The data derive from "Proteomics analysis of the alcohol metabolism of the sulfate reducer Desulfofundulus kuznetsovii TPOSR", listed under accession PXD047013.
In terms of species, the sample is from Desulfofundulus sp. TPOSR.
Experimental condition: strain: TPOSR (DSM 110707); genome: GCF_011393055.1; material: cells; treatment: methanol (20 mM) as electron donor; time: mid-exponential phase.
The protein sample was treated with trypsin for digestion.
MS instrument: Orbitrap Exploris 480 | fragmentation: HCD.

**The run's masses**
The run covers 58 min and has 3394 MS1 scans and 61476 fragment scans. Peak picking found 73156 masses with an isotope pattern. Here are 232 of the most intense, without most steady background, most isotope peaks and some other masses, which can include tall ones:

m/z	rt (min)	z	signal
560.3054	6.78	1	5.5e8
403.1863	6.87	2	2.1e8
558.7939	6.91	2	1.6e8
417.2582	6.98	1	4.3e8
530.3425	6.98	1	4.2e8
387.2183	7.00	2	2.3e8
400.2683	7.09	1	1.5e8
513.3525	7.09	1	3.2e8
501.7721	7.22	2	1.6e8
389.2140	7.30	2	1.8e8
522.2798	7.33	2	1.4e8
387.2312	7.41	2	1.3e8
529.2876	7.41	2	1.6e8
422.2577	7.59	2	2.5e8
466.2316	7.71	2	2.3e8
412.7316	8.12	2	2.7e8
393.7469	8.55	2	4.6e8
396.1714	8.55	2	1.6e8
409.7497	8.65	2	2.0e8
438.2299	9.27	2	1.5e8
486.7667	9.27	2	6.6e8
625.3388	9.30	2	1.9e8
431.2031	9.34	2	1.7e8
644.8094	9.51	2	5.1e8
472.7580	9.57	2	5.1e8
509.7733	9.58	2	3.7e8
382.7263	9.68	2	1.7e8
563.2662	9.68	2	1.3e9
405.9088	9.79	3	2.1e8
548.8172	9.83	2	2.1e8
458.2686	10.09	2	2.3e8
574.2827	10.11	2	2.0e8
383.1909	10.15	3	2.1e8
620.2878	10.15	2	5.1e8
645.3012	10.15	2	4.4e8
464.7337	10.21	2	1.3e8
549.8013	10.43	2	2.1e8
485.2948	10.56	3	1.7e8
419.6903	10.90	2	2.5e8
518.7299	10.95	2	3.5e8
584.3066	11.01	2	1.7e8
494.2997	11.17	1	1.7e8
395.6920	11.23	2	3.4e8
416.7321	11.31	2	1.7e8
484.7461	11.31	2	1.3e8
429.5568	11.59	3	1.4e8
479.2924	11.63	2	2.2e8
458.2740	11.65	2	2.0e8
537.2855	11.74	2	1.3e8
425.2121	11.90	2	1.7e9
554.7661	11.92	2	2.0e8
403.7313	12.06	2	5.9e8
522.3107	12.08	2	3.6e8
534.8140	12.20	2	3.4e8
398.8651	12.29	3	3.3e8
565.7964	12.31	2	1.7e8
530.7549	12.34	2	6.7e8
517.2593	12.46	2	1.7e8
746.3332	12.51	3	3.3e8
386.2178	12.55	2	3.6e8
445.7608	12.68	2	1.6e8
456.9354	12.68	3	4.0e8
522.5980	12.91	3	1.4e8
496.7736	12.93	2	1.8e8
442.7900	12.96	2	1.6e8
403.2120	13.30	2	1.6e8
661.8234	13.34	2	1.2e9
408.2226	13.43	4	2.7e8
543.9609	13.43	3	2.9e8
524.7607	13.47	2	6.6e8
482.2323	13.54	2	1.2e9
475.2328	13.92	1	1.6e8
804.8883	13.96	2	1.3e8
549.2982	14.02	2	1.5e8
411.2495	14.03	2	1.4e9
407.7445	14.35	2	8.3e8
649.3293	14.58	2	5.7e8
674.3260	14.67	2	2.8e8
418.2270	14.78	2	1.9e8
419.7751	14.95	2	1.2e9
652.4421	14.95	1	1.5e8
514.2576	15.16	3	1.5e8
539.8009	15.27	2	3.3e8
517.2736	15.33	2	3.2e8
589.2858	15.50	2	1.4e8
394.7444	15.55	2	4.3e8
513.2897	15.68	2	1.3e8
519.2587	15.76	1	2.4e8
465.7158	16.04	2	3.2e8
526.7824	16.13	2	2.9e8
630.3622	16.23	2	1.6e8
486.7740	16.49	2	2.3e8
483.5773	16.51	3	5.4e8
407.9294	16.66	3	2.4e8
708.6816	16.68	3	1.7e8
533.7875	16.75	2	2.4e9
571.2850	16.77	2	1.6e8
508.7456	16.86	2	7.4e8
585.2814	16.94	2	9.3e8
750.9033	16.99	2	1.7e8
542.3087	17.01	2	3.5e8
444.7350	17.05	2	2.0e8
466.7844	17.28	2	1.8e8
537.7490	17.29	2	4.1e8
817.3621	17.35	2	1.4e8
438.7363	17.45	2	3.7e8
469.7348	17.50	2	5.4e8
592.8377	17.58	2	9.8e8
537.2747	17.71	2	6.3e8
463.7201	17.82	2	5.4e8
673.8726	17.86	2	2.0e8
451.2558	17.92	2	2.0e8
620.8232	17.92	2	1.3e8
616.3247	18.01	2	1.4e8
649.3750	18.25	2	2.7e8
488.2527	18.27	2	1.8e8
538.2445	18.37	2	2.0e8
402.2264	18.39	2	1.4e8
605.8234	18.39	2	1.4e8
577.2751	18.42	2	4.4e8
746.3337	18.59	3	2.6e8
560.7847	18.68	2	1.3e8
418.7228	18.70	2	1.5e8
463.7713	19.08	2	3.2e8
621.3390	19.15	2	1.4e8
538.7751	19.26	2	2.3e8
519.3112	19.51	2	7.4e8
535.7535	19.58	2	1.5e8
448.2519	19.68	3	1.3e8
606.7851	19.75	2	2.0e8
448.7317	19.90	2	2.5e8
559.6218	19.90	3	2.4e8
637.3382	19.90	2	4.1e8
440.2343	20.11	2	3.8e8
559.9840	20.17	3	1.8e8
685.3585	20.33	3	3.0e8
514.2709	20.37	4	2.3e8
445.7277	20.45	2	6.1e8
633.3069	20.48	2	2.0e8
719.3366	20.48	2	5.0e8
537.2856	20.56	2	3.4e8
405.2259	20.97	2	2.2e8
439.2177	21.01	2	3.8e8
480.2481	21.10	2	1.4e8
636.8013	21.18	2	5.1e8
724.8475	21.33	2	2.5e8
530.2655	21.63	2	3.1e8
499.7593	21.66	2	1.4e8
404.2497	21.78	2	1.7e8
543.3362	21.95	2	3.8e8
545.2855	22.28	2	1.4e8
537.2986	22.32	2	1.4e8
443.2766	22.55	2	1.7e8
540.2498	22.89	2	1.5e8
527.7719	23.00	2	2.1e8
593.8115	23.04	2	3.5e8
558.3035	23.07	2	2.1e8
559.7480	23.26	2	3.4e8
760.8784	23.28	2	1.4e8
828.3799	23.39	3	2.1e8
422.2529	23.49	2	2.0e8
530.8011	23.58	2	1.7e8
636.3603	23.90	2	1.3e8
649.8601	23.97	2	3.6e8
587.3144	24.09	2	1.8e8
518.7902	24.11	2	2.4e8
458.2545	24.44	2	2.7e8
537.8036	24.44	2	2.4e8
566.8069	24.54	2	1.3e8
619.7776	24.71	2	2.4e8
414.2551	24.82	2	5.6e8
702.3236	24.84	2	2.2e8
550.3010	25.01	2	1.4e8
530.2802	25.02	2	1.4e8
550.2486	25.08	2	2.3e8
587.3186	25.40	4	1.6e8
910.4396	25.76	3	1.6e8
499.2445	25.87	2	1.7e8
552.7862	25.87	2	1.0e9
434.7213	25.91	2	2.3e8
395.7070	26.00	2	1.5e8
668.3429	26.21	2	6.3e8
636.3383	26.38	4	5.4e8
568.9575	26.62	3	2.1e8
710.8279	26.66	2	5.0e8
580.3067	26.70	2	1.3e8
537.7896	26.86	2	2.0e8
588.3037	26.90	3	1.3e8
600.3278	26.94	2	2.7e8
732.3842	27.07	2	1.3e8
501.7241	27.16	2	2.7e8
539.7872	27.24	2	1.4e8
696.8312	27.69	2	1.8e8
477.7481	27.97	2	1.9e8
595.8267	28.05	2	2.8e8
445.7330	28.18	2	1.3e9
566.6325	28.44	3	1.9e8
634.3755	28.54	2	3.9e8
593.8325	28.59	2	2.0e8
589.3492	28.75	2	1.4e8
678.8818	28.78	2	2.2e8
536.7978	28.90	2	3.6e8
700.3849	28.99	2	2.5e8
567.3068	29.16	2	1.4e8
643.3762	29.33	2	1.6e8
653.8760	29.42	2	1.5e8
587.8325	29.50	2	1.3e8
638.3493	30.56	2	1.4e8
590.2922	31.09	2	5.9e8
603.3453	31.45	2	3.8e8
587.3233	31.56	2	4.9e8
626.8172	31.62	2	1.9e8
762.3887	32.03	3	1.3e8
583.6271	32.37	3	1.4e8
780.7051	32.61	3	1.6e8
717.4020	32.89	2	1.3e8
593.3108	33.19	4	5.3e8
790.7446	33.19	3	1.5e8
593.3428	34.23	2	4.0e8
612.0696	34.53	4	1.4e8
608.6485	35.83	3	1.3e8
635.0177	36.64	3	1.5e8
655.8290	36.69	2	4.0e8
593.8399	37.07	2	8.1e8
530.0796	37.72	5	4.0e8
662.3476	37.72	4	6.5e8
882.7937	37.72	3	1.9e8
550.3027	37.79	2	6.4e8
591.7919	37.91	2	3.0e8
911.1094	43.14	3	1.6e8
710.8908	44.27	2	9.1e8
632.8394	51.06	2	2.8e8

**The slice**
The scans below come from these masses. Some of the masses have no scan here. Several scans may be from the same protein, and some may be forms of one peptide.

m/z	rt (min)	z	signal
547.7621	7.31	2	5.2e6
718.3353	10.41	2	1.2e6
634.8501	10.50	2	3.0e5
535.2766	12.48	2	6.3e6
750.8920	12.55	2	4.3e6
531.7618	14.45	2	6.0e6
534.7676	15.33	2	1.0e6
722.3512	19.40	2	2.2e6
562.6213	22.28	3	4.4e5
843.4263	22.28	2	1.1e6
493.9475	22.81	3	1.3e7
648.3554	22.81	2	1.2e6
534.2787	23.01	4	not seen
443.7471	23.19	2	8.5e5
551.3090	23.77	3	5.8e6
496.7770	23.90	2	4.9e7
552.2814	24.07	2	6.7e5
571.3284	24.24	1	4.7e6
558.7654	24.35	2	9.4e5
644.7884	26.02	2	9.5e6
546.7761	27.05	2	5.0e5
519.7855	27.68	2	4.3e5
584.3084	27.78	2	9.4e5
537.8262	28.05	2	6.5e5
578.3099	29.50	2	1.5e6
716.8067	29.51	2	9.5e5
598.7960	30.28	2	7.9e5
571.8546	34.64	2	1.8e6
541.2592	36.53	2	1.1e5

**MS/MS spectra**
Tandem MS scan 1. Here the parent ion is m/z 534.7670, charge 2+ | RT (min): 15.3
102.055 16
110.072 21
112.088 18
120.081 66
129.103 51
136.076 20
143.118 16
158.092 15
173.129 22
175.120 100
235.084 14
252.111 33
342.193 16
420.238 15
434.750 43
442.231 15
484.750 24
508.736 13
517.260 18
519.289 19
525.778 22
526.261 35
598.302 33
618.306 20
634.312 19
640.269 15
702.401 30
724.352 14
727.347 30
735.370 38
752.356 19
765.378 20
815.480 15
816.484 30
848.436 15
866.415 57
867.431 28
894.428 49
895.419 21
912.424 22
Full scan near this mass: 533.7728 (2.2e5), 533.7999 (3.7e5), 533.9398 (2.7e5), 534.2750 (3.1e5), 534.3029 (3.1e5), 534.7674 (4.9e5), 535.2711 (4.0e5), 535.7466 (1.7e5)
Labelled peaks: 175.12 -> y1+ +R, 598.30 -> y4+ +FFE, 727.35 -> y5+ +E, 442.23 -> y6++ +R, 342.19 -> b3+ +ANR, 618.31 -> b5+ +EF, 765.38 -> b6+ +F, 894.43 -> b7+ +E, 866.42 -> y6-NH3+, 158.09 -> a2+, 526.26 -> prec-NH3++, 102.06 -> imm. E, 112.09 -> imm. R-NH3, 120.08 -> imm. F
Match: ANREFFER, 0.99
From: Aminotransferase (SAMN02745219_00355, A0A1M6B9D4, Desulfofundulus thermosubterraneus)

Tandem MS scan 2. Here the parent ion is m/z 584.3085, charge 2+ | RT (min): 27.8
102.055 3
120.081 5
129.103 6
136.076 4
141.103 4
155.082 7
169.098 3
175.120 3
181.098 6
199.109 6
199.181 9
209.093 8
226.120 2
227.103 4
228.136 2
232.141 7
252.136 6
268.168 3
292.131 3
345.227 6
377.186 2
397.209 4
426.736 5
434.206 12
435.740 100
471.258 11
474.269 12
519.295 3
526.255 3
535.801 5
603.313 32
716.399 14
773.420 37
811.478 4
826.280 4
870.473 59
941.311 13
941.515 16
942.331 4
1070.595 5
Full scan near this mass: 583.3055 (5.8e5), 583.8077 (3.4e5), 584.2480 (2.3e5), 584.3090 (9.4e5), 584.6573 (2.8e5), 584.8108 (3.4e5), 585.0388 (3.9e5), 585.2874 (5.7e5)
Labelled peaks: 175.12 -> y1+ +R, 232.14 -> y2+ +G, 345.23 -> y3+ +L, 474.27 -> y4+ +E, 603.31 -> y5+ +E, 716.40 -> y6+ +L, 773.42 -> y7+ +G, 870.47 -> y8+ +P, 435.74 -> y8++, 941.52 -> y9+ +A, 471.26 -> y9++, 227.10 -> b2+ +EP, 426.74 -> y8-H2O++, 209.09 -> b2-H2O+, 377.19 -> b4-H2O+, 434.21 -> b5-H2O+, 102.06 -> a1+, 199.11 -> a2+, 141.10 -> internal PA-CO, 155.08 -> internal PG, 169.10 -> internal PA, 226.12 -> internal APG, 268.17 -> internal PGL, 397.21 -> internal PGLE, 526.26 -> internal PGLEE
Match: EPAPGLEELGR, 0.99
From: 4Fe-4S dicluster domain-containing protein (GFC01_12465, A0A6N7ISM0, Desulfofundulus thermobenzoicus)

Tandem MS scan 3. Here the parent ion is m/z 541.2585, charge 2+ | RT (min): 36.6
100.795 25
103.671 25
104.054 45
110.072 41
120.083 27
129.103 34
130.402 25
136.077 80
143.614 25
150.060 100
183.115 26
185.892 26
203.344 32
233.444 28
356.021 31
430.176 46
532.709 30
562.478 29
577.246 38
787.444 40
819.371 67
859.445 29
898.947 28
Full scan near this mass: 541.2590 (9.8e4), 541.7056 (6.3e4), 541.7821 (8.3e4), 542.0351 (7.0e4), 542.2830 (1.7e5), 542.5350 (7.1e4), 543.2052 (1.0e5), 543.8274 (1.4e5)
Labelled peaks: 150.06 -> y1+ +M, 430.18 -> b3+ +EYH, 577.25 -> b4+ +F, 819.37 -> b6+ +IE, 104.05 -> imm. M, 110.07 -> imm. H, 120.08 -> imm. F, 136.08 -> imm. Y
Match: EYHFIEIM, 0.95
From: NAD(P)-dependent iron-only hydrogenase catalytic subunit (SAMN02745219_01250, A0A1M6EME0, Desulfofundulus thermosubterraneus)

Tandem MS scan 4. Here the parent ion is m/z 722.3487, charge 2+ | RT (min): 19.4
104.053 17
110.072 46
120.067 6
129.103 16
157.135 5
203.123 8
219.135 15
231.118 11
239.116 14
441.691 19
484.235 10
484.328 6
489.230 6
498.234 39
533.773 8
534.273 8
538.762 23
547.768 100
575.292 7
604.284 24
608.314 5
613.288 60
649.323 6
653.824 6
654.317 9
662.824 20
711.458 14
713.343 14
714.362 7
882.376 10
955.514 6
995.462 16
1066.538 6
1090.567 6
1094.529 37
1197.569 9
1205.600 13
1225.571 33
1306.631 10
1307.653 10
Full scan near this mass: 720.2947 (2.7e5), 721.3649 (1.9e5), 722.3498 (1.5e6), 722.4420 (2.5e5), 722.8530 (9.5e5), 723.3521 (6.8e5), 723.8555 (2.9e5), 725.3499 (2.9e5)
Labelled peaks: 120.07 -> y1+ +T, 219.14 -> y2+ +V, 1090.57 -> y10+, 1205.60 -> y11+ +D, 1306.63 -> y12+ +T, 653.82 -> y12++, 239.12 -> b2+ +HT, 882.38 -> b8+, 441.69 -> b8++, 995.46 -> b9+ +I, 498.23 -> b9++, 1094.53 -> b10+ +V, 547.77 -> b10++, 1225.57 -> b11+ +M, 613.29 -> b11++, 662.82 -> b12++ +V, 489.23 -> b9-H2O++, 538.76 -> b10-H2O++, 604.28 -> b11-H2O++, 1066.54 -> a10+, 1197.57 -> a11+, 713.34 -> prec-H2O++, 203.12 -> internal VM-CO, 231.12 -> internal VM, 104.05 -> imm. M, 110.07 -> imm. H
Match: HTDGDRAEIVMVT, 0.90
From: Homoserine dehydrogenase (SAMN02745219_03400, A0A1M6MCQ2, Desulfofundulus thermosubterraneus)

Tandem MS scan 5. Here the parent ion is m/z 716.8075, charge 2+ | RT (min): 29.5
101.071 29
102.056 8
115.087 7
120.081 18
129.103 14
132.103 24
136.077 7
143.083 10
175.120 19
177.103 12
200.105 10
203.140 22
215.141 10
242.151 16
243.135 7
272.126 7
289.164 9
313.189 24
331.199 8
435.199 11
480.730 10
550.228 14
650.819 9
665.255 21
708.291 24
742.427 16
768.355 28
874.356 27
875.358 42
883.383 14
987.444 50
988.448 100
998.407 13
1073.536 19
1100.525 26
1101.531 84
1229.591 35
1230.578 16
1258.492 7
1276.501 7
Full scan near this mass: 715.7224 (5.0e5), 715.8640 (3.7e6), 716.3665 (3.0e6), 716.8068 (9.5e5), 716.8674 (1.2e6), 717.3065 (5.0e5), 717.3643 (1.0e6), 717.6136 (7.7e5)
Labelled peaks: 175.12 -> y1+ +R, 768.36 -> y5+, 883.38 -> y6+ +D, 1276.50 -> y9+ +YDD, 435.20 -> b3+ +RYD, 550.23 -> b4+ +D, 665.26 -> b5+ +D, 998.41 -> b7+ +WF, 1258.49 -> b9+ +ME, 708.29 -> prec-NH3++, 102.06 -> imm. E, 120.08 -> imm. F, 136.08 -> imm. Y
Match: RYDDDWFMER, 0.99
From: Glycosyltransferase (GFC01_10300, A0A6N7IRA7, Desulfofundulus thermobenzoicus)

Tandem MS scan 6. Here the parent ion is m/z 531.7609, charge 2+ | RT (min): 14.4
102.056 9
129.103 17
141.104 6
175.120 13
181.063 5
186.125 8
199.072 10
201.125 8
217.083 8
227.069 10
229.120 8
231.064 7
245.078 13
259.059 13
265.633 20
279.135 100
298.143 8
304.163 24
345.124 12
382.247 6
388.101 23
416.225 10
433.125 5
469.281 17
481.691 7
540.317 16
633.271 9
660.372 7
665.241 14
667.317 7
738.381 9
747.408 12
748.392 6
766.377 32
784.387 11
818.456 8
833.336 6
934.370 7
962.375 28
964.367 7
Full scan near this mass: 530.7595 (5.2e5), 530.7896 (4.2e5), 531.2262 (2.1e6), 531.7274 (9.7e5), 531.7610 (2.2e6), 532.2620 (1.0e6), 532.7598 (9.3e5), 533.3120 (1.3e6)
Labelled peaks: 279.14 -> y2+ +PY, 660.37 -> y6+, 747.41 -> y7+ +S, 245.08 -> b2+ +ED, 784.39 -> b8+, 227.07 -> b2-H2O+, 766.38 -> b8-H2O+, 102.06 -> a1+, 217.08 -> a2+, 382.25 -> internal GKPV
Match: EDASGKPVPY, 0.85
From: Rhodanese-related sulfurtransferase (SAMN02745219_00175, A0A1M6AJZ1, Desulfofundulus thermosubterraneus)

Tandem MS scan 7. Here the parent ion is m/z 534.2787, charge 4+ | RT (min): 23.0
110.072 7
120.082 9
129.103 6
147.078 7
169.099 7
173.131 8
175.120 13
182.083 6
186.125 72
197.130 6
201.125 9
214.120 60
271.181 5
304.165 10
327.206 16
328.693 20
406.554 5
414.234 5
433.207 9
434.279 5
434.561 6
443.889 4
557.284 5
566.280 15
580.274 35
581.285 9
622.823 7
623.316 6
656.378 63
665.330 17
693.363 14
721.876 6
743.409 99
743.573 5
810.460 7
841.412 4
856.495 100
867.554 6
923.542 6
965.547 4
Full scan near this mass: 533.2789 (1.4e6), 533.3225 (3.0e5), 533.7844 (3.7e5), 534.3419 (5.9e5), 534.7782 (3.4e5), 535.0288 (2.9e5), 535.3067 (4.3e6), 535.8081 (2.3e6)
Labelled peaks: -
Match: unassigned

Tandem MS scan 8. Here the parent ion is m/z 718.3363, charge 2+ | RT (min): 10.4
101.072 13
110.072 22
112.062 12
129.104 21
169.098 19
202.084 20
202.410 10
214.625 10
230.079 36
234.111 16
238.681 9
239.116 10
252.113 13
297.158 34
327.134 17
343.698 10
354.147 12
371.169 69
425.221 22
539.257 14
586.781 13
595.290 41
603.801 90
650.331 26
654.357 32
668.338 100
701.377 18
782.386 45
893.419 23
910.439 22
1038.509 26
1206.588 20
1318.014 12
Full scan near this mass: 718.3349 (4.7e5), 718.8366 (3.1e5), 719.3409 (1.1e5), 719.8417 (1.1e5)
Labelled peaks: 234.11 -> y2+ +TN, 371.17 -> y3+ +H, 668.34 -> y6+ +PSI, 782.39 -> y7+ +N, 910.44 -> y8+ +Q, 1038.51 -> y9+ +Q, 1206.59 -> y11+ +PA, 603.80 -> y11++, 230.08 -> b2+ +ND, 327.13 -> b3+ +P, 354.15 -> y3-NH3+, 650.33 -> y6-H2O+, 893.42 -> y8-NH3+, 595.29 -> y11-NH3++, 202.08 -> a2+, 169.10 -> internal PA, 239.12 -> internal HT, 297.16 -> internal PAQ, 425.22 -> internal PAQQ, 101.07 -> imm. Q, 110.07 -> imm. H
Match: NDPAQQNPSIHTN, 0.99
From: Rhodanese-related sulfurtransferase (SAMN02745219_00175, A0A1M6AJZ1, Desulfofundulus thermosubterraneus)

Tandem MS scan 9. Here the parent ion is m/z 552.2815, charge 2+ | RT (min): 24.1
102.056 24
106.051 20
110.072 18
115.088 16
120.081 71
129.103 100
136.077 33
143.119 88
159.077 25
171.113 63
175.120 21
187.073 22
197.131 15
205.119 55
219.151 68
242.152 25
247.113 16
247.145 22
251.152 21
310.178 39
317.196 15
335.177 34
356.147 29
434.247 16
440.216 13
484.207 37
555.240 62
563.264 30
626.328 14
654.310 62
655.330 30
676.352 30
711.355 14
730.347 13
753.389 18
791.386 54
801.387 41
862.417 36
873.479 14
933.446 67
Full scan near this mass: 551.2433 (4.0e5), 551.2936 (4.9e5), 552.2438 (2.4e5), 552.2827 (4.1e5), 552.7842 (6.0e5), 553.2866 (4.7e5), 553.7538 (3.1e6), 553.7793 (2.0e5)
Labelled peaks: 175.12 -> y1+ +R, 317.20 -> y3+ +AA, 563.26 -> y5+ +MD, 676.35 -> y6+ +I, 791.39 -> y7+ +D, 862.42 -> y8+ +A, 933.45 -> y9+ +A, 171.11 -> b2+ +AV, 242.15 -> b3+ +A, 143.12 -> a2+
Match: AVAADIMDAAR, 0.99
From: Homoserine dehydrogenase (SAMN02745219_03400, A0A1M6MCQ2, Desulfofundulus thermosubterraneus)

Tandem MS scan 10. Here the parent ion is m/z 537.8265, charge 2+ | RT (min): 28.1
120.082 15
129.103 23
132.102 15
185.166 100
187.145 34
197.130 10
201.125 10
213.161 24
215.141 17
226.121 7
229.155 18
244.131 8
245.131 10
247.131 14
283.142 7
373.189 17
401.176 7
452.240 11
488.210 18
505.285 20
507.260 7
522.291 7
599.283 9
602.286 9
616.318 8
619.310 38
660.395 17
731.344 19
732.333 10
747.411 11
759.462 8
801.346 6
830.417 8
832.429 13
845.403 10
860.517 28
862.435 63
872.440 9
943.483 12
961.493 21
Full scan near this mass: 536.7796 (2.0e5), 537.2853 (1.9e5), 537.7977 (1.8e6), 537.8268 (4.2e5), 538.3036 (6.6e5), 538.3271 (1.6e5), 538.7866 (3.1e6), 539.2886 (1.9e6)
Labelled peaks: 660.40 -> y6+, 759.46 -> y7+ +V, 860.52 -> y8+ +T, 215.14 -> b2+ +TL, 129.10 -> y1-H2O+, 197.13 -> b2-H2O+, 187.15 -> a2+
Match: TLTVIADTLK, 0.45 or TLTVIADTIK, 0.45
From: DNA polymerase III subunit alpha (SAMN02745219_02804, A0A1M6K7D6, Desulfofundulus thermosubterraneus)

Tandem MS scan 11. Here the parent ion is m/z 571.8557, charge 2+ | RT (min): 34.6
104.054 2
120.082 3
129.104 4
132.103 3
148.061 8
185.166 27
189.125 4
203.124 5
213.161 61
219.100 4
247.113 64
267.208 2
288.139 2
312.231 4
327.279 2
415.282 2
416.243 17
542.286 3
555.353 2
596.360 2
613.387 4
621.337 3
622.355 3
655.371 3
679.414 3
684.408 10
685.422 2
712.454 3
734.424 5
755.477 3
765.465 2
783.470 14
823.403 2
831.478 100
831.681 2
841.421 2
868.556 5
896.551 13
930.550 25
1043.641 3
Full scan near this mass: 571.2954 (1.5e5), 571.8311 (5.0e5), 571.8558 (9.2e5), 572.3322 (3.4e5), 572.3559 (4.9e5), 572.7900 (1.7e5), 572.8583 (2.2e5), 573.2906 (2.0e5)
Labelled peaks: 148.06 -> y1+ +E, 219.10 -> y2+ +A, 621.34 -> y5+ +RFV, 734.42 -> y6+ +I, 831.48 -> y7+ +P, 416.24 -> y7++, 930.55 -> y8+ +V, 1043.64 -> y9+ +L, 213.16 -> b2+ +VL, 312.23 -> b3+ +V, 185.17 -> a2+, 613.39 -> internal PIRFV, 120.08 -> imm. F
Match: VLVPIRFVAE, 0.99
From: Rhodanese-related sulfurtransferase (SAMN02745219_00175, A0A1M6AJZ1, Desulfofundulus thermosubterraneus)

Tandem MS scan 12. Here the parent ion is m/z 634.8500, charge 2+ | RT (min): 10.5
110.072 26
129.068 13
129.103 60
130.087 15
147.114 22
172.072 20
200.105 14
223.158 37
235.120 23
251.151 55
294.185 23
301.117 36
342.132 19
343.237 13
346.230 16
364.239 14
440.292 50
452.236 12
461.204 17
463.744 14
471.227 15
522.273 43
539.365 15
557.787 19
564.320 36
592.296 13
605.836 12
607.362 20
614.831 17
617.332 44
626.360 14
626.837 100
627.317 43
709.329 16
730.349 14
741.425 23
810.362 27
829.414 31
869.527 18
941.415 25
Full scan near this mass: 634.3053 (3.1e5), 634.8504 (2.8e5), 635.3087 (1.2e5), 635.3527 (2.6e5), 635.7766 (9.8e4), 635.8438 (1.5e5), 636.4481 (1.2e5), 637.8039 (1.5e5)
Labelled peaks: 147.11 -> y1+ +K, 343.24 -> y3+ +PV, 440.29 -> y4+ +P, 539.37 -> y5+ +V, 741.43 -> y7+ +SD, 869.53 -> y8+ +K, 172.07 -> b2+ +GN, 301.12 -> b3+ +E, 730.35 -> b7+, 829.41 -> b8+ +V, 463.74 -> b9++ +P, 129.10 -> y1-H2O+, 130.09 -> y1-NH3+, 294.19 -> internal VPP
Match: GNEVKSDVPPVK, 0.99
From: Rhodanese-related sulfurtransferase (SAMN02745219_00175, A0A1M6AJZ1, Desulfofundulus thermosubterraneus)

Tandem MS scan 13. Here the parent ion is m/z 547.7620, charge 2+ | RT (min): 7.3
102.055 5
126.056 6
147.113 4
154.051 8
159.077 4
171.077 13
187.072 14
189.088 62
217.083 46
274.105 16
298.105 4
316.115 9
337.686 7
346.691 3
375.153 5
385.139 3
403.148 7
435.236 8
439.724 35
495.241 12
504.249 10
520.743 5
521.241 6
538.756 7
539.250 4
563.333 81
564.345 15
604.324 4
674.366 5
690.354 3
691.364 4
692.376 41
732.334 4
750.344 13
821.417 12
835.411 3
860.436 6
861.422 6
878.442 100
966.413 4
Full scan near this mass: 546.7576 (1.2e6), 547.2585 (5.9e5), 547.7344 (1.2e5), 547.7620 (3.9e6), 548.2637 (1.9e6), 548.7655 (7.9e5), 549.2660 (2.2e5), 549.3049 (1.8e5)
Labelled peaks: 147.11 -> y1+ +K, 563.33 -> y4+ +PYR, 692.38 -> y5+ +E, 346.69 -> y5++, 821.42 -> y6+ +E, 878.44 -> y7+ +G, 439.72 -> y7++, 504.25 -> y8++ +E, 217.08 -> b2+ +SE, 274.11 -> b3+ +G, 403.15 -> b4+ +E, 674.37 -> y5-H2O+, 337.69 -> y5-H2O++, 860.44 -> y7-H2O+, 861.42 -> y7-NH3+, 495.24 -> y8-H2O++, 385.14 -> b4-H2O+, 189.09 -> a2+, 375.15 -> a4+, 538.76 -> prec-H2O++, 539.25 -> prec-NH3++, 159.08 -> internal EG-CO, 187.07 -> internal EG, 298.11 -> internal EGE-H2O, 316.12 -> internal EGE, 102.06 -> imm. E
Match: SEGEEPYRK, 0.99
From: RNA-binding protein KhpB (khpB, A0A1M6D2K9, Desulfofundulus thermosubterraneus)

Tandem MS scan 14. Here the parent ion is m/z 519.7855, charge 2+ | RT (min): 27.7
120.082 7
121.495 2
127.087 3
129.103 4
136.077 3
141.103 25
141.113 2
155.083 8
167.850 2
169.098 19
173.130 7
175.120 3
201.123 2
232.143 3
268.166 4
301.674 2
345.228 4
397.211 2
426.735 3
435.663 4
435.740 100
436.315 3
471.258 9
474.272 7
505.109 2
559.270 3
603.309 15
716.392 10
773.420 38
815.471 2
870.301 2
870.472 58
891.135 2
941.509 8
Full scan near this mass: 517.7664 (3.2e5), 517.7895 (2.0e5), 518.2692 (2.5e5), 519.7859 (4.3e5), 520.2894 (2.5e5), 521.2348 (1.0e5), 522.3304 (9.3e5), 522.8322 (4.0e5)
Relative to scan 2, the neutral mass is about 129.05 Da lighter. Shared peaks include that scan's y4+, y5+, y6+, y7+, y8+, y8++, y9+ and y9++.
Labelled peaks: 175.12 -> y1+ +R, 232.14 -> y2+ +G, 345.23 -> y3+ +L, 474.27 -> y4+ +E, 603.31 -> y5+ +E, 716.39 -> y6+ +L, 773.42 -> y7+ +G, 870.47 -> y8+ +P, 435.74 -> y8++, 941.51 -> y9+ +A, 471.26 -> y9++, 169.10 -> b2+ +PA, 426.74 -> y8-H2O++, 141.10 -> a2+, 127.09 -> internal PG-CO, 155.08 -> internal PG, 268.17 -> internal PGL, 397.21 -> internal PGLE
Match: PAPGLEELGR, 0.99
From: 4Fe-4S dicluster domain-containing protein (GFC01_12465, A0A6N7ISM0, Desulfofundulus thermobenzoicus)

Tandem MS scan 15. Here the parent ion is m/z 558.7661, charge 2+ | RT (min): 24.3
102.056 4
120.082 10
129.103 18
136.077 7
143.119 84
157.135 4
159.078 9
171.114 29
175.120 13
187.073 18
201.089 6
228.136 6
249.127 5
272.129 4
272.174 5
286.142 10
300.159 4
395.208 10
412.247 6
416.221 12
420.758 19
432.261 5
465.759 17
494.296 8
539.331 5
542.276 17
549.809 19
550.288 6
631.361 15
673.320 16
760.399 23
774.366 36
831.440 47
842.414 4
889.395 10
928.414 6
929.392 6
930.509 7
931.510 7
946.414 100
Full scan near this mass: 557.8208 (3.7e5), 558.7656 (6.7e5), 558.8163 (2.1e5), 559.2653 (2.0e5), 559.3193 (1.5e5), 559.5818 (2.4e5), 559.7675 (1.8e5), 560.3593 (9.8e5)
Labelled peaks: 175.12 -> y1+ +R, 395.21 -> y3+ +YG, 542.28 -> y4+ +F, 673.32 -> y5+ +M, 774.37 -> y6+ +T, 889.40 -> y7+ +D, 946.41 -> y8+ +G, 171.11 -> b2+ +AV, 228.14 -> b3+ +G, 928.41 -> y8-H2O+, 929.39 -> y8-NH3+, 143.12 -> a2+, 120.08 -> imm. F, 136.08 -> imm. Y
Match: AVGDTMFYGR, 0.99
From: Homoserine dehydrogenase (SAMN02745219_03400, A0A1M6MCQ2, Desulfofundulus thermosubterraneus)

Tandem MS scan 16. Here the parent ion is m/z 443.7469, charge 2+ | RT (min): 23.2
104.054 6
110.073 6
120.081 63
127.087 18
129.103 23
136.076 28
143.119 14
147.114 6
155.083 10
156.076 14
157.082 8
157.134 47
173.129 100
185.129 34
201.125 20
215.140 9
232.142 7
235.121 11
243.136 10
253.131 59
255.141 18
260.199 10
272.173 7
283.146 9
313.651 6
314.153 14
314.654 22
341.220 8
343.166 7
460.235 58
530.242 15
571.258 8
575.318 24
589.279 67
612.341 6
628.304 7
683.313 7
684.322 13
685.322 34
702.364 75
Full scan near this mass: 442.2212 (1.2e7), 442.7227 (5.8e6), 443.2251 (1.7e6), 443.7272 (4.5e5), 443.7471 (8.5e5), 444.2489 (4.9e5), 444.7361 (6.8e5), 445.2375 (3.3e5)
Labelled peaks: 272.17 -> y2+ +PR, 460.24 -> y4+ +GM, 589.28 -> y5+ +E, 702.36 -> y6+ +L, 185.13 -> b2+ +AL, 157.13 -> a2+, 104.05 -> imm. M
Match: ALLEGMPR, 0.98
From: DNA polymerase III subunit alpha (SAMN02745219_02804, A0A1M6K7D6, Desulfofundulus thermosubterraneus)

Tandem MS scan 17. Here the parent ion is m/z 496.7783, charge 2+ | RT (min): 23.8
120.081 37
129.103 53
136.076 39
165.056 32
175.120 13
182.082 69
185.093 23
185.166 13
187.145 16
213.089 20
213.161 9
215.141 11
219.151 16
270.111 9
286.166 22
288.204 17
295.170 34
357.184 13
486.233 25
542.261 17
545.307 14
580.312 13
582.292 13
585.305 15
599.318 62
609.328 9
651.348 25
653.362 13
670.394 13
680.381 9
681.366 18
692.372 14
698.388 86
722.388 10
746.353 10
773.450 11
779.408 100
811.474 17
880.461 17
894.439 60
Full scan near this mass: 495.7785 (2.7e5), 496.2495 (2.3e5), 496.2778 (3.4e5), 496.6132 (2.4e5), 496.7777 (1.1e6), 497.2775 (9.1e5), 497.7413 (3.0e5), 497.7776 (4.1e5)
Labelled peaks: 182.08 -> y1+ +Y, 295.17 -> y2+ +L, 486.23 -> b5+, 599.32 -> b6+ +I, 698.39 -> b7+ +V, 811.47 -> b8+ +L, 582.29 -> b6-NH3+, 680.38 -> b7-H2O+, 681.37 -> b7-NH3+, 670.39 -> a7+, 136.08 -> imm. Y
Match: GGKNEIVLY, 0.99
From: Rhodanese-related sulfurtransferase (SAMN02745219_00175, A0A1M6AJZ1, Desulfofundulus thermosubterraneus)

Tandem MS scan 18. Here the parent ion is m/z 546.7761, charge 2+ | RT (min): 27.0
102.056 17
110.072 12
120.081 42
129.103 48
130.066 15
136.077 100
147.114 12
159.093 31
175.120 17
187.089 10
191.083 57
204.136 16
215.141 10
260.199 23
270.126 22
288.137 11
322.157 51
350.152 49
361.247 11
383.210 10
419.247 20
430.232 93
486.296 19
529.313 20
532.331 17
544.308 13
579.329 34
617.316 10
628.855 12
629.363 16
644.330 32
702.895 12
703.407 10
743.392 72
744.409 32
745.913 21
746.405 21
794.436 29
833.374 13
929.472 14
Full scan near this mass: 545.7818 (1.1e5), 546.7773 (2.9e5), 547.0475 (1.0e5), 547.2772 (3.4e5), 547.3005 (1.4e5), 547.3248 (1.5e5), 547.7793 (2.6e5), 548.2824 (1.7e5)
Labelled peaks: 147.11 -> y1+ +K, 204.14 -> y2+ +G, 430.23 -> y4+ +PE, 644.33 -> y6+ +VD, 743.39 -> y7+ +V, 929.47 -> y8+ +W, 350.15 -> b2+ +YW, 129.10 -> y1-H2O+, 322.16 -> a2+, 102.06 -> imm. E, 136.08 -> imm. Y, 159.09 -> imm. W
Match: YWVVDPEGK, 0.99
From: Endonuclease, Uma2 family (Restriction endonuclease fold) (SAMN02745219_02073, A0A1M6HPV7, Desulfofundulus thermosubterraneus)

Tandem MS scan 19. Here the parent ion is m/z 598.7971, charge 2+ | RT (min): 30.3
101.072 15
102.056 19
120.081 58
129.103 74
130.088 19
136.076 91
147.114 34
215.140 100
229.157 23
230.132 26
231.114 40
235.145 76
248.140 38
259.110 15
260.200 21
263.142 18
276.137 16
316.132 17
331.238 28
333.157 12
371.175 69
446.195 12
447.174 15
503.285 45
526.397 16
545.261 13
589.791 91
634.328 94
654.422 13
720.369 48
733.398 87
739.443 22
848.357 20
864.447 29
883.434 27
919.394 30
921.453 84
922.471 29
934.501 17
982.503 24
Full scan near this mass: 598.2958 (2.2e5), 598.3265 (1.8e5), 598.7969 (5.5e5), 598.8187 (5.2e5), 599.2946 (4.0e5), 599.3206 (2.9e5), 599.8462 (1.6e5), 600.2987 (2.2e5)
Labelled peaks: 147.11 -> y1+ +K, 260.20 -> y2+ +L, 331.24 -> y3+ +A, 503.29 -> y5+ +GD, 634.33 -> y6+ +M, 733.40 -> y7+ +V, 864.45 -> y8+ +M, 921.45 -> y9+ +G, 276.14 -> b2+ +QF, 333.16 -> b3+ +G, 129.10 -> y1-H2O+, 130.09 -> y1-NH3+, 259.11 -> b2-NH3+, 316.13 -> b3-NH3+, 446.20 -> b4-H2O+, 447.17 -> b4-NH3+, 545.26 -> b5-H2O+, 848.36 -> b8-H2O+, 919.39 -> b9-H2O+, 101.07 -> a1+, 248.14 -> a2+, 589.79 -> prec-H2O++, 120.08 -> imm. F
Match: QFGMVMGDALK, 0.99
From: Uncharacterized protein (SAMN02745219_02499, A0A1M6J456, Desulfofundulus thermosubterraneus)

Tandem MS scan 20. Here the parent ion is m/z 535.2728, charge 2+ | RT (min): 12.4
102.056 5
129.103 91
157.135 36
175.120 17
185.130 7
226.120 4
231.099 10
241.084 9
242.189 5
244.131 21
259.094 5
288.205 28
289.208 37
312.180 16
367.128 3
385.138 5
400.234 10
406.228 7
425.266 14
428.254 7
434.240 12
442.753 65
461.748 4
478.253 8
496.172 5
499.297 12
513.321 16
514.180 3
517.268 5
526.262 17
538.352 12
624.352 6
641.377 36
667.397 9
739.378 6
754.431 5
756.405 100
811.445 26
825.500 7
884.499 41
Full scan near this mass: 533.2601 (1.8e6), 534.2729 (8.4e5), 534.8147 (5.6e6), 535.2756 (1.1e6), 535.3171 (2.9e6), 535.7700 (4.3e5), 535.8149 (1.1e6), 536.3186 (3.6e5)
Labelled peaks: 175.12 -> y1+ +R, 312.18 -> y2+ +H, 425.27 -> y3+ +I, 538.35 -> y4+ +L, 667.40 -> y5+ +E, 754.43 -> y6+ +S, 811.45 -> y7+ +G, 406.23 -> y7++, 259.09 -> b2+ +EE, 461.75 -> y8-H2O++, 241.08 -> b2-H2O+, 385.14 -> b4-H2O+, 514.18 -> b5-H2O+, 102.06 -> a1+, 231.10 -> a2+, 526.26 -> prec-H2O++
Match: EEGSELIHR, 0.99
From: NAD(P)-dependent iron-only hydrogenase catalytic subunit (SAMN02745219_01250, A0A1M6EME0, Desulfofundulus thermosubterraneus)

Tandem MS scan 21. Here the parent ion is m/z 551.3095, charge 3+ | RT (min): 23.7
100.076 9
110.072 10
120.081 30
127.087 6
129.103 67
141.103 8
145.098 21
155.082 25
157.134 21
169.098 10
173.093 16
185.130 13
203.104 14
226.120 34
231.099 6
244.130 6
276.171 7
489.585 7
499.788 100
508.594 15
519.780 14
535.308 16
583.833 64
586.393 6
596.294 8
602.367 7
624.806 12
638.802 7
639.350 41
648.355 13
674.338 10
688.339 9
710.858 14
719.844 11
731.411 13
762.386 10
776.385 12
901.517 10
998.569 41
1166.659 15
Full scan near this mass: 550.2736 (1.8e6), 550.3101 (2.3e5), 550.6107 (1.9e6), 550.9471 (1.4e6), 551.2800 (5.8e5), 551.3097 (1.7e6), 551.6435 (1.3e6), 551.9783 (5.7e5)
Labelled peaks: 602.37 -> y5+, 731.41 -> y6+ +E, 901.52 -> y8+ +GL, 998.57 -> y9+ +P, 499.79 -> y9++, 535.31 -> y10++ +A, 1166.66 -> y11+ +P, 583.83 -> y11++, 648.36 -> y12++ +E, 173.09 -> b2+ +AT, 244.13 -> b3+ +A, 129.10 -> y1-H2O+, 639.35 -> y12-H2O++, 155.08 -> b2-H2O+, 226.12 -> b3-H2O+, 145.10 -> a2+, 141.10 -> internal PA-CO, 157.13 -> internal AI-CO, 169.10 -> internal PA, 185.13 -> internal AI
Match: ATAIEPAPGLEELGRK, 0.99
From: 4Fe-4S dicluster domain-containing protein (GFC01_12465, A0A6N7ISM0, Desulfofundulus thermobenzoicus)

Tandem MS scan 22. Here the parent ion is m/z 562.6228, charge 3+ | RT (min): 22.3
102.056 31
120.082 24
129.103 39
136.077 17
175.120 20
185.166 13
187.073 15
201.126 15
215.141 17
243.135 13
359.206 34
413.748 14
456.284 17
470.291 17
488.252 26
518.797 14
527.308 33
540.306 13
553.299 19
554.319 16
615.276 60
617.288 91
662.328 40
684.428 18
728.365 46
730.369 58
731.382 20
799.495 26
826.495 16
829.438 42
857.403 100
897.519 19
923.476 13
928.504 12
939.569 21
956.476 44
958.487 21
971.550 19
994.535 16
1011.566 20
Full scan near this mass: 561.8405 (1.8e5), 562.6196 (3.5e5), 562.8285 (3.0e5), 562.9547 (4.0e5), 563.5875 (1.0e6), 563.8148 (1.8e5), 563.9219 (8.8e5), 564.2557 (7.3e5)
Labelled peaks: 175.12 -> y1+ +R, 359.21 -> y3+ +PS, 488.25 -> y4+ +E, 617.29 -> y5+ +E, 730.37 -> y6+ +L, 829.44 -> y7+ +V, 958.49 -> y8+ +E, 615.28 -> b5+, 728.37 -> b6+ +I, 857.40 -> b7+ +E, 956.48 -> b8+ +V, 215.14 -> internal EI-CO, 243.14 -> internal EI, 102.06 -> imm. E
Match: REEAEIEVLEEPSR, 0.90
From: RNA-binding protein KhpB (khpB, A0A1M6D2K9, Desulfofundulus thermosubterraneus)

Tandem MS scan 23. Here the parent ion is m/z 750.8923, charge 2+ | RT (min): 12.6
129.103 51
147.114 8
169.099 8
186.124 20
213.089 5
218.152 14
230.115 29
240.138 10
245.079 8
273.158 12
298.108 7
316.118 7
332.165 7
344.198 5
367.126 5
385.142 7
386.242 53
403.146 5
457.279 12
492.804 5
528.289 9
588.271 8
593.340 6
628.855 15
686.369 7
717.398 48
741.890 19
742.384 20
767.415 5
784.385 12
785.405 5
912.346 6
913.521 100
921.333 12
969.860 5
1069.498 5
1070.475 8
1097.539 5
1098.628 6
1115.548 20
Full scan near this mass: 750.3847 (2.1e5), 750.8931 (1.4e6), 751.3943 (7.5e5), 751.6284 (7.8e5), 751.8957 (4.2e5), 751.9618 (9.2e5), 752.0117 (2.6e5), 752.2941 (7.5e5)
Compared with scan 6, this peptide measures about 438.26 Da heavier. Shared peaks include that scan's b2+ and b8+. Moved by the same mass: that scan's y2+ to 717.40 (y7+ here), y6+ to 1098.63 (y11+ here).
Labelled peaks: 147.11 -> y1+ +K, 218.15 -> y2+ +A, 386.24 -> y4+ +PA, 457.28 -> y5+ +A, 717.40 -> y7+ +PY, 913.52 -> y9+ +PV, 1098.63 -> y11+ +GK, 593.34 -> y12++ +S, 628.86 -> y13++ +A, 686.37 -> y14++ +D, 245.08 -> b2+ +ED, 316.12 -> b3+ +A, 403.15 -> b4+ +S, 588.27 -> b6+ +GK, 784.39 -> b8+ +PV, 1115.55 -> b11+ +PYA, 129.10 -> y1-H2O+, 298.11 -> b3-H2O+, 385.14 -> b4-H2O+, 1097.54 -> b11-H2O+, 741.89 -> prec-H2O++, 742.38 -> prec-NH3++, 169.10 -> internal AP, 186.12 -> internal GK, 240.14 -> internal APA, 273.16 -> internal SGK, 332.17 -> internal PYA, 528.29 -> internal PVPYA
Match: EDASGKPVPYAPAAK, 0.99
From: Rhodanese-related sulfurtransferase (SAMN02745219_00175, A0A1M6AJZ1, Desulfofundulus thermosubterraneus)

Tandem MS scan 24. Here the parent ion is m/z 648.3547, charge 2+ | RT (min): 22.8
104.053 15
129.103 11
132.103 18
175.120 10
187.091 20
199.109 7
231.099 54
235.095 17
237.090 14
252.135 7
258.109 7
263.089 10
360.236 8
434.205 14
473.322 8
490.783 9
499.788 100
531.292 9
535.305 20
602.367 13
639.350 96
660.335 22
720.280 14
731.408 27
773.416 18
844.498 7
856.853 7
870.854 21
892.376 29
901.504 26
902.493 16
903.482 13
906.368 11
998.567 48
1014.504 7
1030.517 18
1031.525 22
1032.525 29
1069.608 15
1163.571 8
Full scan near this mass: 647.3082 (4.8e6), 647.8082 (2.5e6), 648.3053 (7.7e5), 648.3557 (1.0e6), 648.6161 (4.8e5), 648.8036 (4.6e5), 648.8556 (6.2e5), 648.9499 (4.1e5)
Against scan 2, the neutral mass is about 128.09 Da heavier. Moved by the same mass: that scan's y2+ to 360.24 (y3+ here), y3+ to 473.32 (y4+ here), y4+ to 602.37 (y5+ here), y5+ to 731.41 (y6+ here), y6+ to 844.50 (y7+ here).
Labelled peaks: 360.24 -> y3+ +GRK, 473.32 -> y4+ +L, 602.37 -> y5+ +E, 731.41 -> y6+ +E, 844.50 -> y7+ +L, 901.50 -> y8+ +G, 998.57 -> y9+ +P, 499.79 -> y9++, 1069.61 -> y10+ +A, 535.31 -> y10++, 129.10 -> y1-H2O+, 490.78 -> y9-H2O++, 434.21 -> b5-H2O+, 199.11 -> a2+, 639.35 -> prec-H2O++
Match: EPAPGLEELGRK, 0.99
From: 4Fe-4S dicluster domain-containing protein (GFC01_12465, A0A6N7ISM0, Desulfofundulus thermobenzoicus)

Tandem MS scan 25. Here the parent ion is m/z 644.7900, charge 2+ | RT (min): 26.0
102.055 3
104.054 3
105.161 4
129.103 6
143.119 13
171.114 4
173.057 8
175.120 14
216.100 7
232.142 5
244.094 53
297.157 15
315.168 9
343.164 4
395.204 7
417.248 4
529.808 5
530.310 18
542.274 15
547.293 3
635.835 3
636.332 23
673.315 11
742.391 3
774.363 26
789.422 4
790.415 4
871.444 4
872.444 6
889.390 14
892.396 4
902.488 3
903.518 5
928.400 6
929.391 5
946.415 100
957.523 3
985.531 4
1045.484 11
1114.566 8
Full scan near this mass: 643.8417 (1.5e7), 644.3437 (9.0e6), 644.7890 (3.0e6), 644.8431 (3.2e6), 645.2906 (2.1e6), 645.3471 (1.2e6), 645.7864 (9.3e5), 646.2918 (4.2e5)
Against scan 15, this peptide measures about 172.05 Da heavier. Recurring here: that scan's y1+, y3+, y4+, y5+, y6+, y7+ and y8+. Moved by the same mass: scan 15's b2+ to 343.16 (b4+ here).
Labelled peaks: 175.12 -> y1+ +R, 232.14 -> y2+ +G, 395.20 -> y3+ +Y, 542.27 -> y4+ +F, 673.32 -> y5+ +M, 774.36 -> y6+ +T, 889.39 -> y7+ +D, 946.42 -> y8+ +G, 1045.48 -> y9+ +V, 173.06 -> b2+ +GD, 244.09 -> b3+ +A, 343.16 -> b4+ +V, 928.40 -> y8-H2O+, 929.39 -> y8-NH3+, 216.10 -> a3+, 315.17 -> a4+, 143.12 -> internal AV-CO, 171.11 -> internal AV, 104.05 -> imm. M
Match: GDAVGDTMFYGR, 0.99
From: Homoserine dehydrogenase (SAMN02745219_03400, A0A1M6MCQ2, Desulfofundulus thermosubterraneus)

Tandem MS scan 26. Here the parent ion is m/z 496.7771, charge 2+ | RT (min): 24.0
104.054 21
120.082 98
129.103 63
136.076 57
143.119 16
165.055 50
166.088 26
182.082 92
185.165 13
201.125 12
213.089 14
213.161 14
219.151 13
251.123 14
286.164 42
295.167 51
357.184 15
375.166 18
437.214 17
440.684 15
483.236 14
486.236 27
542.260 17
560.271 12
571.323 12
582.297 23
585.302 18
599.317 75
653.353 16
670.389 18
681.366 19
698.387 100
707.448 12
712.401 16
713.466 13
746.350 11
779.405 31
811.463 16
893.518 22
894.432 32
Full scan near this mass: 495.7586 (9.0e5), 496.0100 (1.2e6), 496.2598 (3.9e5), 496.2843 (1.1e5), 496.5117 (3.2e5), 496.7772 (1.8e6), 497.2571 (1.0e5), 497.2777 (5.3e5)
Same precursor as scan 17 and at about the same time. Recurring here: scan 17's b5+, b6+, b7+, b8+, y1+ and y2+.
Labelled peaks: 182.08 -> y1+ +Y, 295.17 -> y2+ +L, 486.24 -> b5+, 599.32 -> b6+ +I, 698.39 -> b7+ +V, 811.46 -> b8+ +L, 582.30 -> b6-NH3+, 681.37 -> b7-NH3+, 571.32 -> a6+, 670.39 -> a7+, 185.17 -> internal IV-CO, 213.16 -> internal IV, 136.08 -> imm. Y
Match: GGKNEIVLY, 0.99
From: Rhodanese-related sulfurtransferase (SAMN02745219_00175, A0A1M6AJZ1, Desulfofundulus thermosubterraneus)

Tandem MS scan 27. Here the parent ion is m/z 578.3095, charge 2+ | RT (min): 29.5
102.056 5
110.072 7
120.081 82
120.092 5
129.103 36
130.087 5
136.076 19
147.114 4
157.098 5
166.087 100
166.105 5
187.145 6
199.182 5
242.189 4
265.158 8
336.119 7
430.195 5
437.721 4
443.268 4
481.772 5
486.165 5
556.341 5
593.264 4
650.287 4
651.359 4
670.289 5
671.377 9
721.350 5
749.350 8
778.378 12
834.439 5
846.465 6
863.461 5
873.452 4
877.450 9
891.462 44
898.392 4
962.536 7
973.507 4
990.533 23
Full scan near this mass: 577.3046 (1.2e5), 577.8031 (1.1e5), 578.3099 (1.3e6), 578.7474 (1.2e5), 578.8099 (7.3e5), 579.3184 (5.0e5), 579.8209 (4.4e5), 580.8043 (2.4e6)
Labelled peaks: 166.09 -> y1+ +F, 265.16 -> y2+ +V, 242.19 -> b2+ +IK, 443.27 -> b4+ +SN, 556.34 -> b5+ +I, 671.38 -> b6+ +D, 834.44 -> b7+ +Y, 891.46 -> b8+ +G, 990.53 -> b9+ +V, 873.45 -> b8-H2O+, 437.72 -> b8-NH3++, 973.51 -> b9-NH3+, 962.54 -> a9+, 129.10 -> internal GV-CO, 157.10 -> internal GV, 336.12 -> internal DYG, 430.20 -> internal SNID, 120.08 -> imm. F, 136.08 -> imm. Y
Match: IKSNIDYGVF, 0.99
From: Aminotransferase (SAMN02745219_00355, A0A1M6B9D4, Desulfofundulus thermosubterraneus)

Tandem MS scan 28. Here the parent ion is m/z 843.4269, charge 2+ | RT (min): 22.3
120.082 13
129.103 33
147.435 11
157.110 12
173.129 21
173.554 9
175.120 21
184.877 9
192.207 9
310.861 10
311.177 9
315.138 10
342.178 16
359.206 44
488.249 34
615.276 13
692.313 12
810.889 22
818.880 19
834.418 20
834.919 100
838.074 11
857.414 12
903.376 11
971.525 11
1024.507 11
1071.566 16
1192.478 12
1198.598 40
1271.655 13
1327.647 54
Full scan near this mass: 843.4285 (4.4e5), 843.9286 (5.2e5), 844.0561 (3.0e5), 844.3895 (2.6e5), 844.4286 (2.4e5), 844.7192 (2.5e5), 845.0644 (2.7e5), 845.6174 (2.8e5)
Same neutral mass as scan 22, in a different charge state and at about the same time. Recurring here: that scan's b5+, b7+, y1+, y3+ and y4+.
Labelled peaks: 175.12 -> y1+ +R, 359.21 -> y3+ +PS, 488.25 -> y4+ +E, 1071.57 -> y9+, 1271.66 -> y11+ +AE, 615.28 -> b5+, 857.41 -> b7+ +IE, 1198.60 -> b10+ +VLE, 1327.65 -> b11+ +E, 157.11 -> y1-H2O+, 342.18 -> y3-NH3+, 834.42 -> prec-H2O++, 834.92 -> prec-NH3++
Match: REEAEIEVLEEPSR, 0.90
From: RNA-binding protein KhpB (khpB, A0A1M6D2K9, Desulfofundulus thermosubterraneus)

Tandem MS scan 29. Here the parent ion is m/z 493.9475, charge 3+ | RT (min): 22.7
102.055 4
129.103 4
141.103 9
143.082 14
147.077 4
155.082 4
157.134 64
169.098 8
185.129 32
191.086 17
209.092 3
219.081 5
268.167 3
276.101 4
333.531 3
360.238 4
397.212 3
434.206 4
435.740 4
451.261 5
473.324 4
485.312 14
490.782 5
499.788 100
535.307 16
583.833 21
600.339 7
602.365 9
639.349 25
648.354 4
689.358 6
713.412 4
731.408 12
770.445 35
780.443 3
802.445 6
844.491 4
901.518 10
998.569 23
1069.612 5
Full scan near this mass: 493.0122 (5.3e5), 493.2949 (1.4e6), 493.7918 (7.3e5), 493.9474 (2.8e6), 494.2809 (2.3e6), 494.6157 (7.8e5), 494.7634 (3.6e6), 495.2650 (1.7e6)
Compared with scan 21, this peptide measures about 172.09 Da lighter. Shared peaks include scan 21's y5+, y6+, y8+, y9+, y9++, y10++, y11++ and y12++.
Labelled peaks: 360.24 -> y3+ +GRK, 473.32 -> y4+ +L, 602.37 -> y5+ +E, 731.41 -> y6+ +E, 844.49 -> y7+ +L, 901.52 -> y8+ +G, 451.26 -> y8++, 998.57 -> y9+ +P, 499.79 -> y9++, 1069.61 -> y10+ +A, 535.31 -> y10++, 583.83 -> y11++ +P, 648.35 -> y12++ +E, 185.13 -> b2+ +AI, 129.10 -> y1-H2O+, 490.78 -> y9-H2O++, 639.35 -> y12-H2O++, 157.13 -> a2+, 141.10 -> internal PA-CO, 155.08 -> internal PG, 169.10 -> internal PA, 268.17 -> internal PGL, 397.21 -> internal PGLE, 102.06 -> imm. E
Match: AIEPAPGLEELGRK, 0.99
From: 4Fe-4S dicluster domain-containing protein (GFC01_12465, A0A6N7ISM0, Desulfofundulus thermobenzoicus)

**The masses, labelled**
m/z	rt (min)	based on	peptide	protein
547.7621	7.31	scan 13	SEGEEPYRK	khpB
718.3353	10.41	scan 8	NDPAQQNPSIHTN	Rhodanese-related sulfurtransferase (A0A1M6AJZ1)
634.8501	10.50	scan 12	GNEVKSDVPPVK	Rhodanese-related sulfurtransferase (A0A1M6AJZ1)
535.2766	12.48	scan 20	EEGSELIHR	NAD(P)-dependent iron-only hydrogenase catalytic subunit (A0A1M6EME0)
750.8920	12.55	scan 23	EDASGKPVPYAPAAK	Rhodanese-related sulfurtransferase (A0A1M6AJZ1)
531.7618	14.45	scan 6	EDASGKPVPY	Rhodanese-related sulfurtransferase (A0A1M6AJZ1)
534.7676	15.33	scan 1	ANREFFER	Aminotransferase (A0A1M6B9D4)
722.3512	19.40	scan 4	HTDGDRAEIVMVT	Homoserine dehydrogenase (A0A1M6MCQ2)
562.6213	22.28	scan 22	REEAEIEVLEEPSR	khpB
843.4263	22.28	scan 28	REEAEIEVLEEPSR	khpB
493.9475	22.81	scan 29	AIEPAPGLEELGRK	4Fe-4S dicluster domain-containing protein (A0A6N7ISM0)
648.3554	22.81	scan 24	EPAPGLEELGRK	4Fe-4S dicluster domain-containing protein (A0A6N7ISM0)
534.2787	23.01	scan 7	unknown	-
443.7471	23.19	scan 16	ALLEGMPR	DNA polymerase III subunit alpha (A0A1M6K7D6)
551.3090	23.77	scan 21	ATAIEPAPGLEELGRK	4Fe-4S dicluster domain-containing protein (A0A6N7ISM0)
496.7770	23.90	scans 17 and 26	GGKNEIVLY	Rhodanese-related sulfurtransferase (A0A1M6AJZ1)
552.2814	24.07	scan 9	AVAADIMDAAR	Homoserine dehydrogenase (A0A1M6MCQ2)
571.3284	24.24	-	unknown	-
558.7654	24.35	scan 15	AVGDTMFYGR	Homoserine dehydrogenase (A0A1M6MCQ2)
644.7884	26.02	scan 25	GDAVGDTMFYGR	Homoserine dehydrogenase (A0A1M6MCQ2)
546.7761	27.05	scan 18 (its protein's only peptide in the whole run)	YWVVDPEGK	Endonuclease, Uma2 family (Restriction endonuclease fold) (A0A1M6HPV7) (rests on one peptide)
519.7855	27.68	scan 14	PAPGLEELGR	4Fe-4S dicluster domain-containing protein (A0A6N7ISM0)
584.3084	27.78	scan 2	EPAPGLEELGR	4Fe-4S dicluster domain-containing protein (A0A6N7ISM0)
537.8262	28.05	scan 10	TLTVIADTLK (I or L uncertain)	DNA polymerase III subunit alpha (A0A1M6K7D6)
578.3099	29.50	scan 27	IKSNIDYGVF	Aminotransferase (A0A1M6B9D4)
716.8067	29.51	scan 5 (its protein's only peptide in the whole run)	RYDDDWFMER	Glycosyltransferase (A0A6N7IRA7) (rests on one peptide)
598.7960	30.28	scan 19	QFGMVMGDALK	Uncharacterized protein (A0A1M6J456)
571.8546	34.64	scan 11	VLVPIRFVAE	Rhodanese-related sulfurtransferase (A0A1M6AJZ1)
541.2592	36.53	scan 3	EYHFIEIM	NAD(P)-dependent iron-only hydrogenase catalytic subunit (A0A1M6EME0)

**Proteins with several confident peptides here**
- Scans 1 and 27: 2 peptides of Aminotransferase (SAMN02745219_00355, A0A1M6B9D4, Desulfofundulus thermosubterraneus). These scans cover residues 181-188 and 262-271 of its 388 residues.
- Scans 2, 14, 21, 24 and 29: 5 peptides of 4Fe-4S dicluster domain-containing protein (GFC01_12465, A0A6N7ISM0, Desulfofundulus thermobenzoicus). These scans cover residues 510-525 of its 670 residues.
- Scans 3 and 20: 2 peptides of NAD(P)-dependent iron-only hydrogenase catalytic subunit (SAMN02745219_01250, A0A1M6EME0, Desulfofundulus thermosubterraneus). These scans cover residues 279-287 and 491-498 of its 574 residues.
- Scans 4, 9, 15 and 25: 4 peptides of Homoserine dehydrogenase (SAMN02745219_03400, A0A1M6MCQ2, Desulfofundulus thermosubterraneus). These scans cover residues 289-300, 310-320 and 384-396 of its 429 residues.
- Scans 6, 8, 11, 12, 17, 23 and 26: 6 peptides of Rhodanese-related sulfurtransferase (SAMN02745219_00175, A0A1M6AJZ1, Desulfofundulus thermosubterraneus). These scans cover residues 34-45, 50-59, 89-101, 185-193 and 240-254 of its 254 residues.
- Scans 10 and 16: 2 peptides of DNA polymerase III subunit alpha (SAMN02745219_02804, A0A1M6K7D6, Desulfofundulus thermosubterraneus). These scans cover residues 493-500 and 554-563 of its 1132 residues.
- Scans 13, 22 and 28: 2 peptides of RNA-binding protein KhpB (khpB, A0A1M6D2K9, Desulfofundulus thermosubterraneus). These scans cover residues 26-39 and 191-199 of its 206 residues.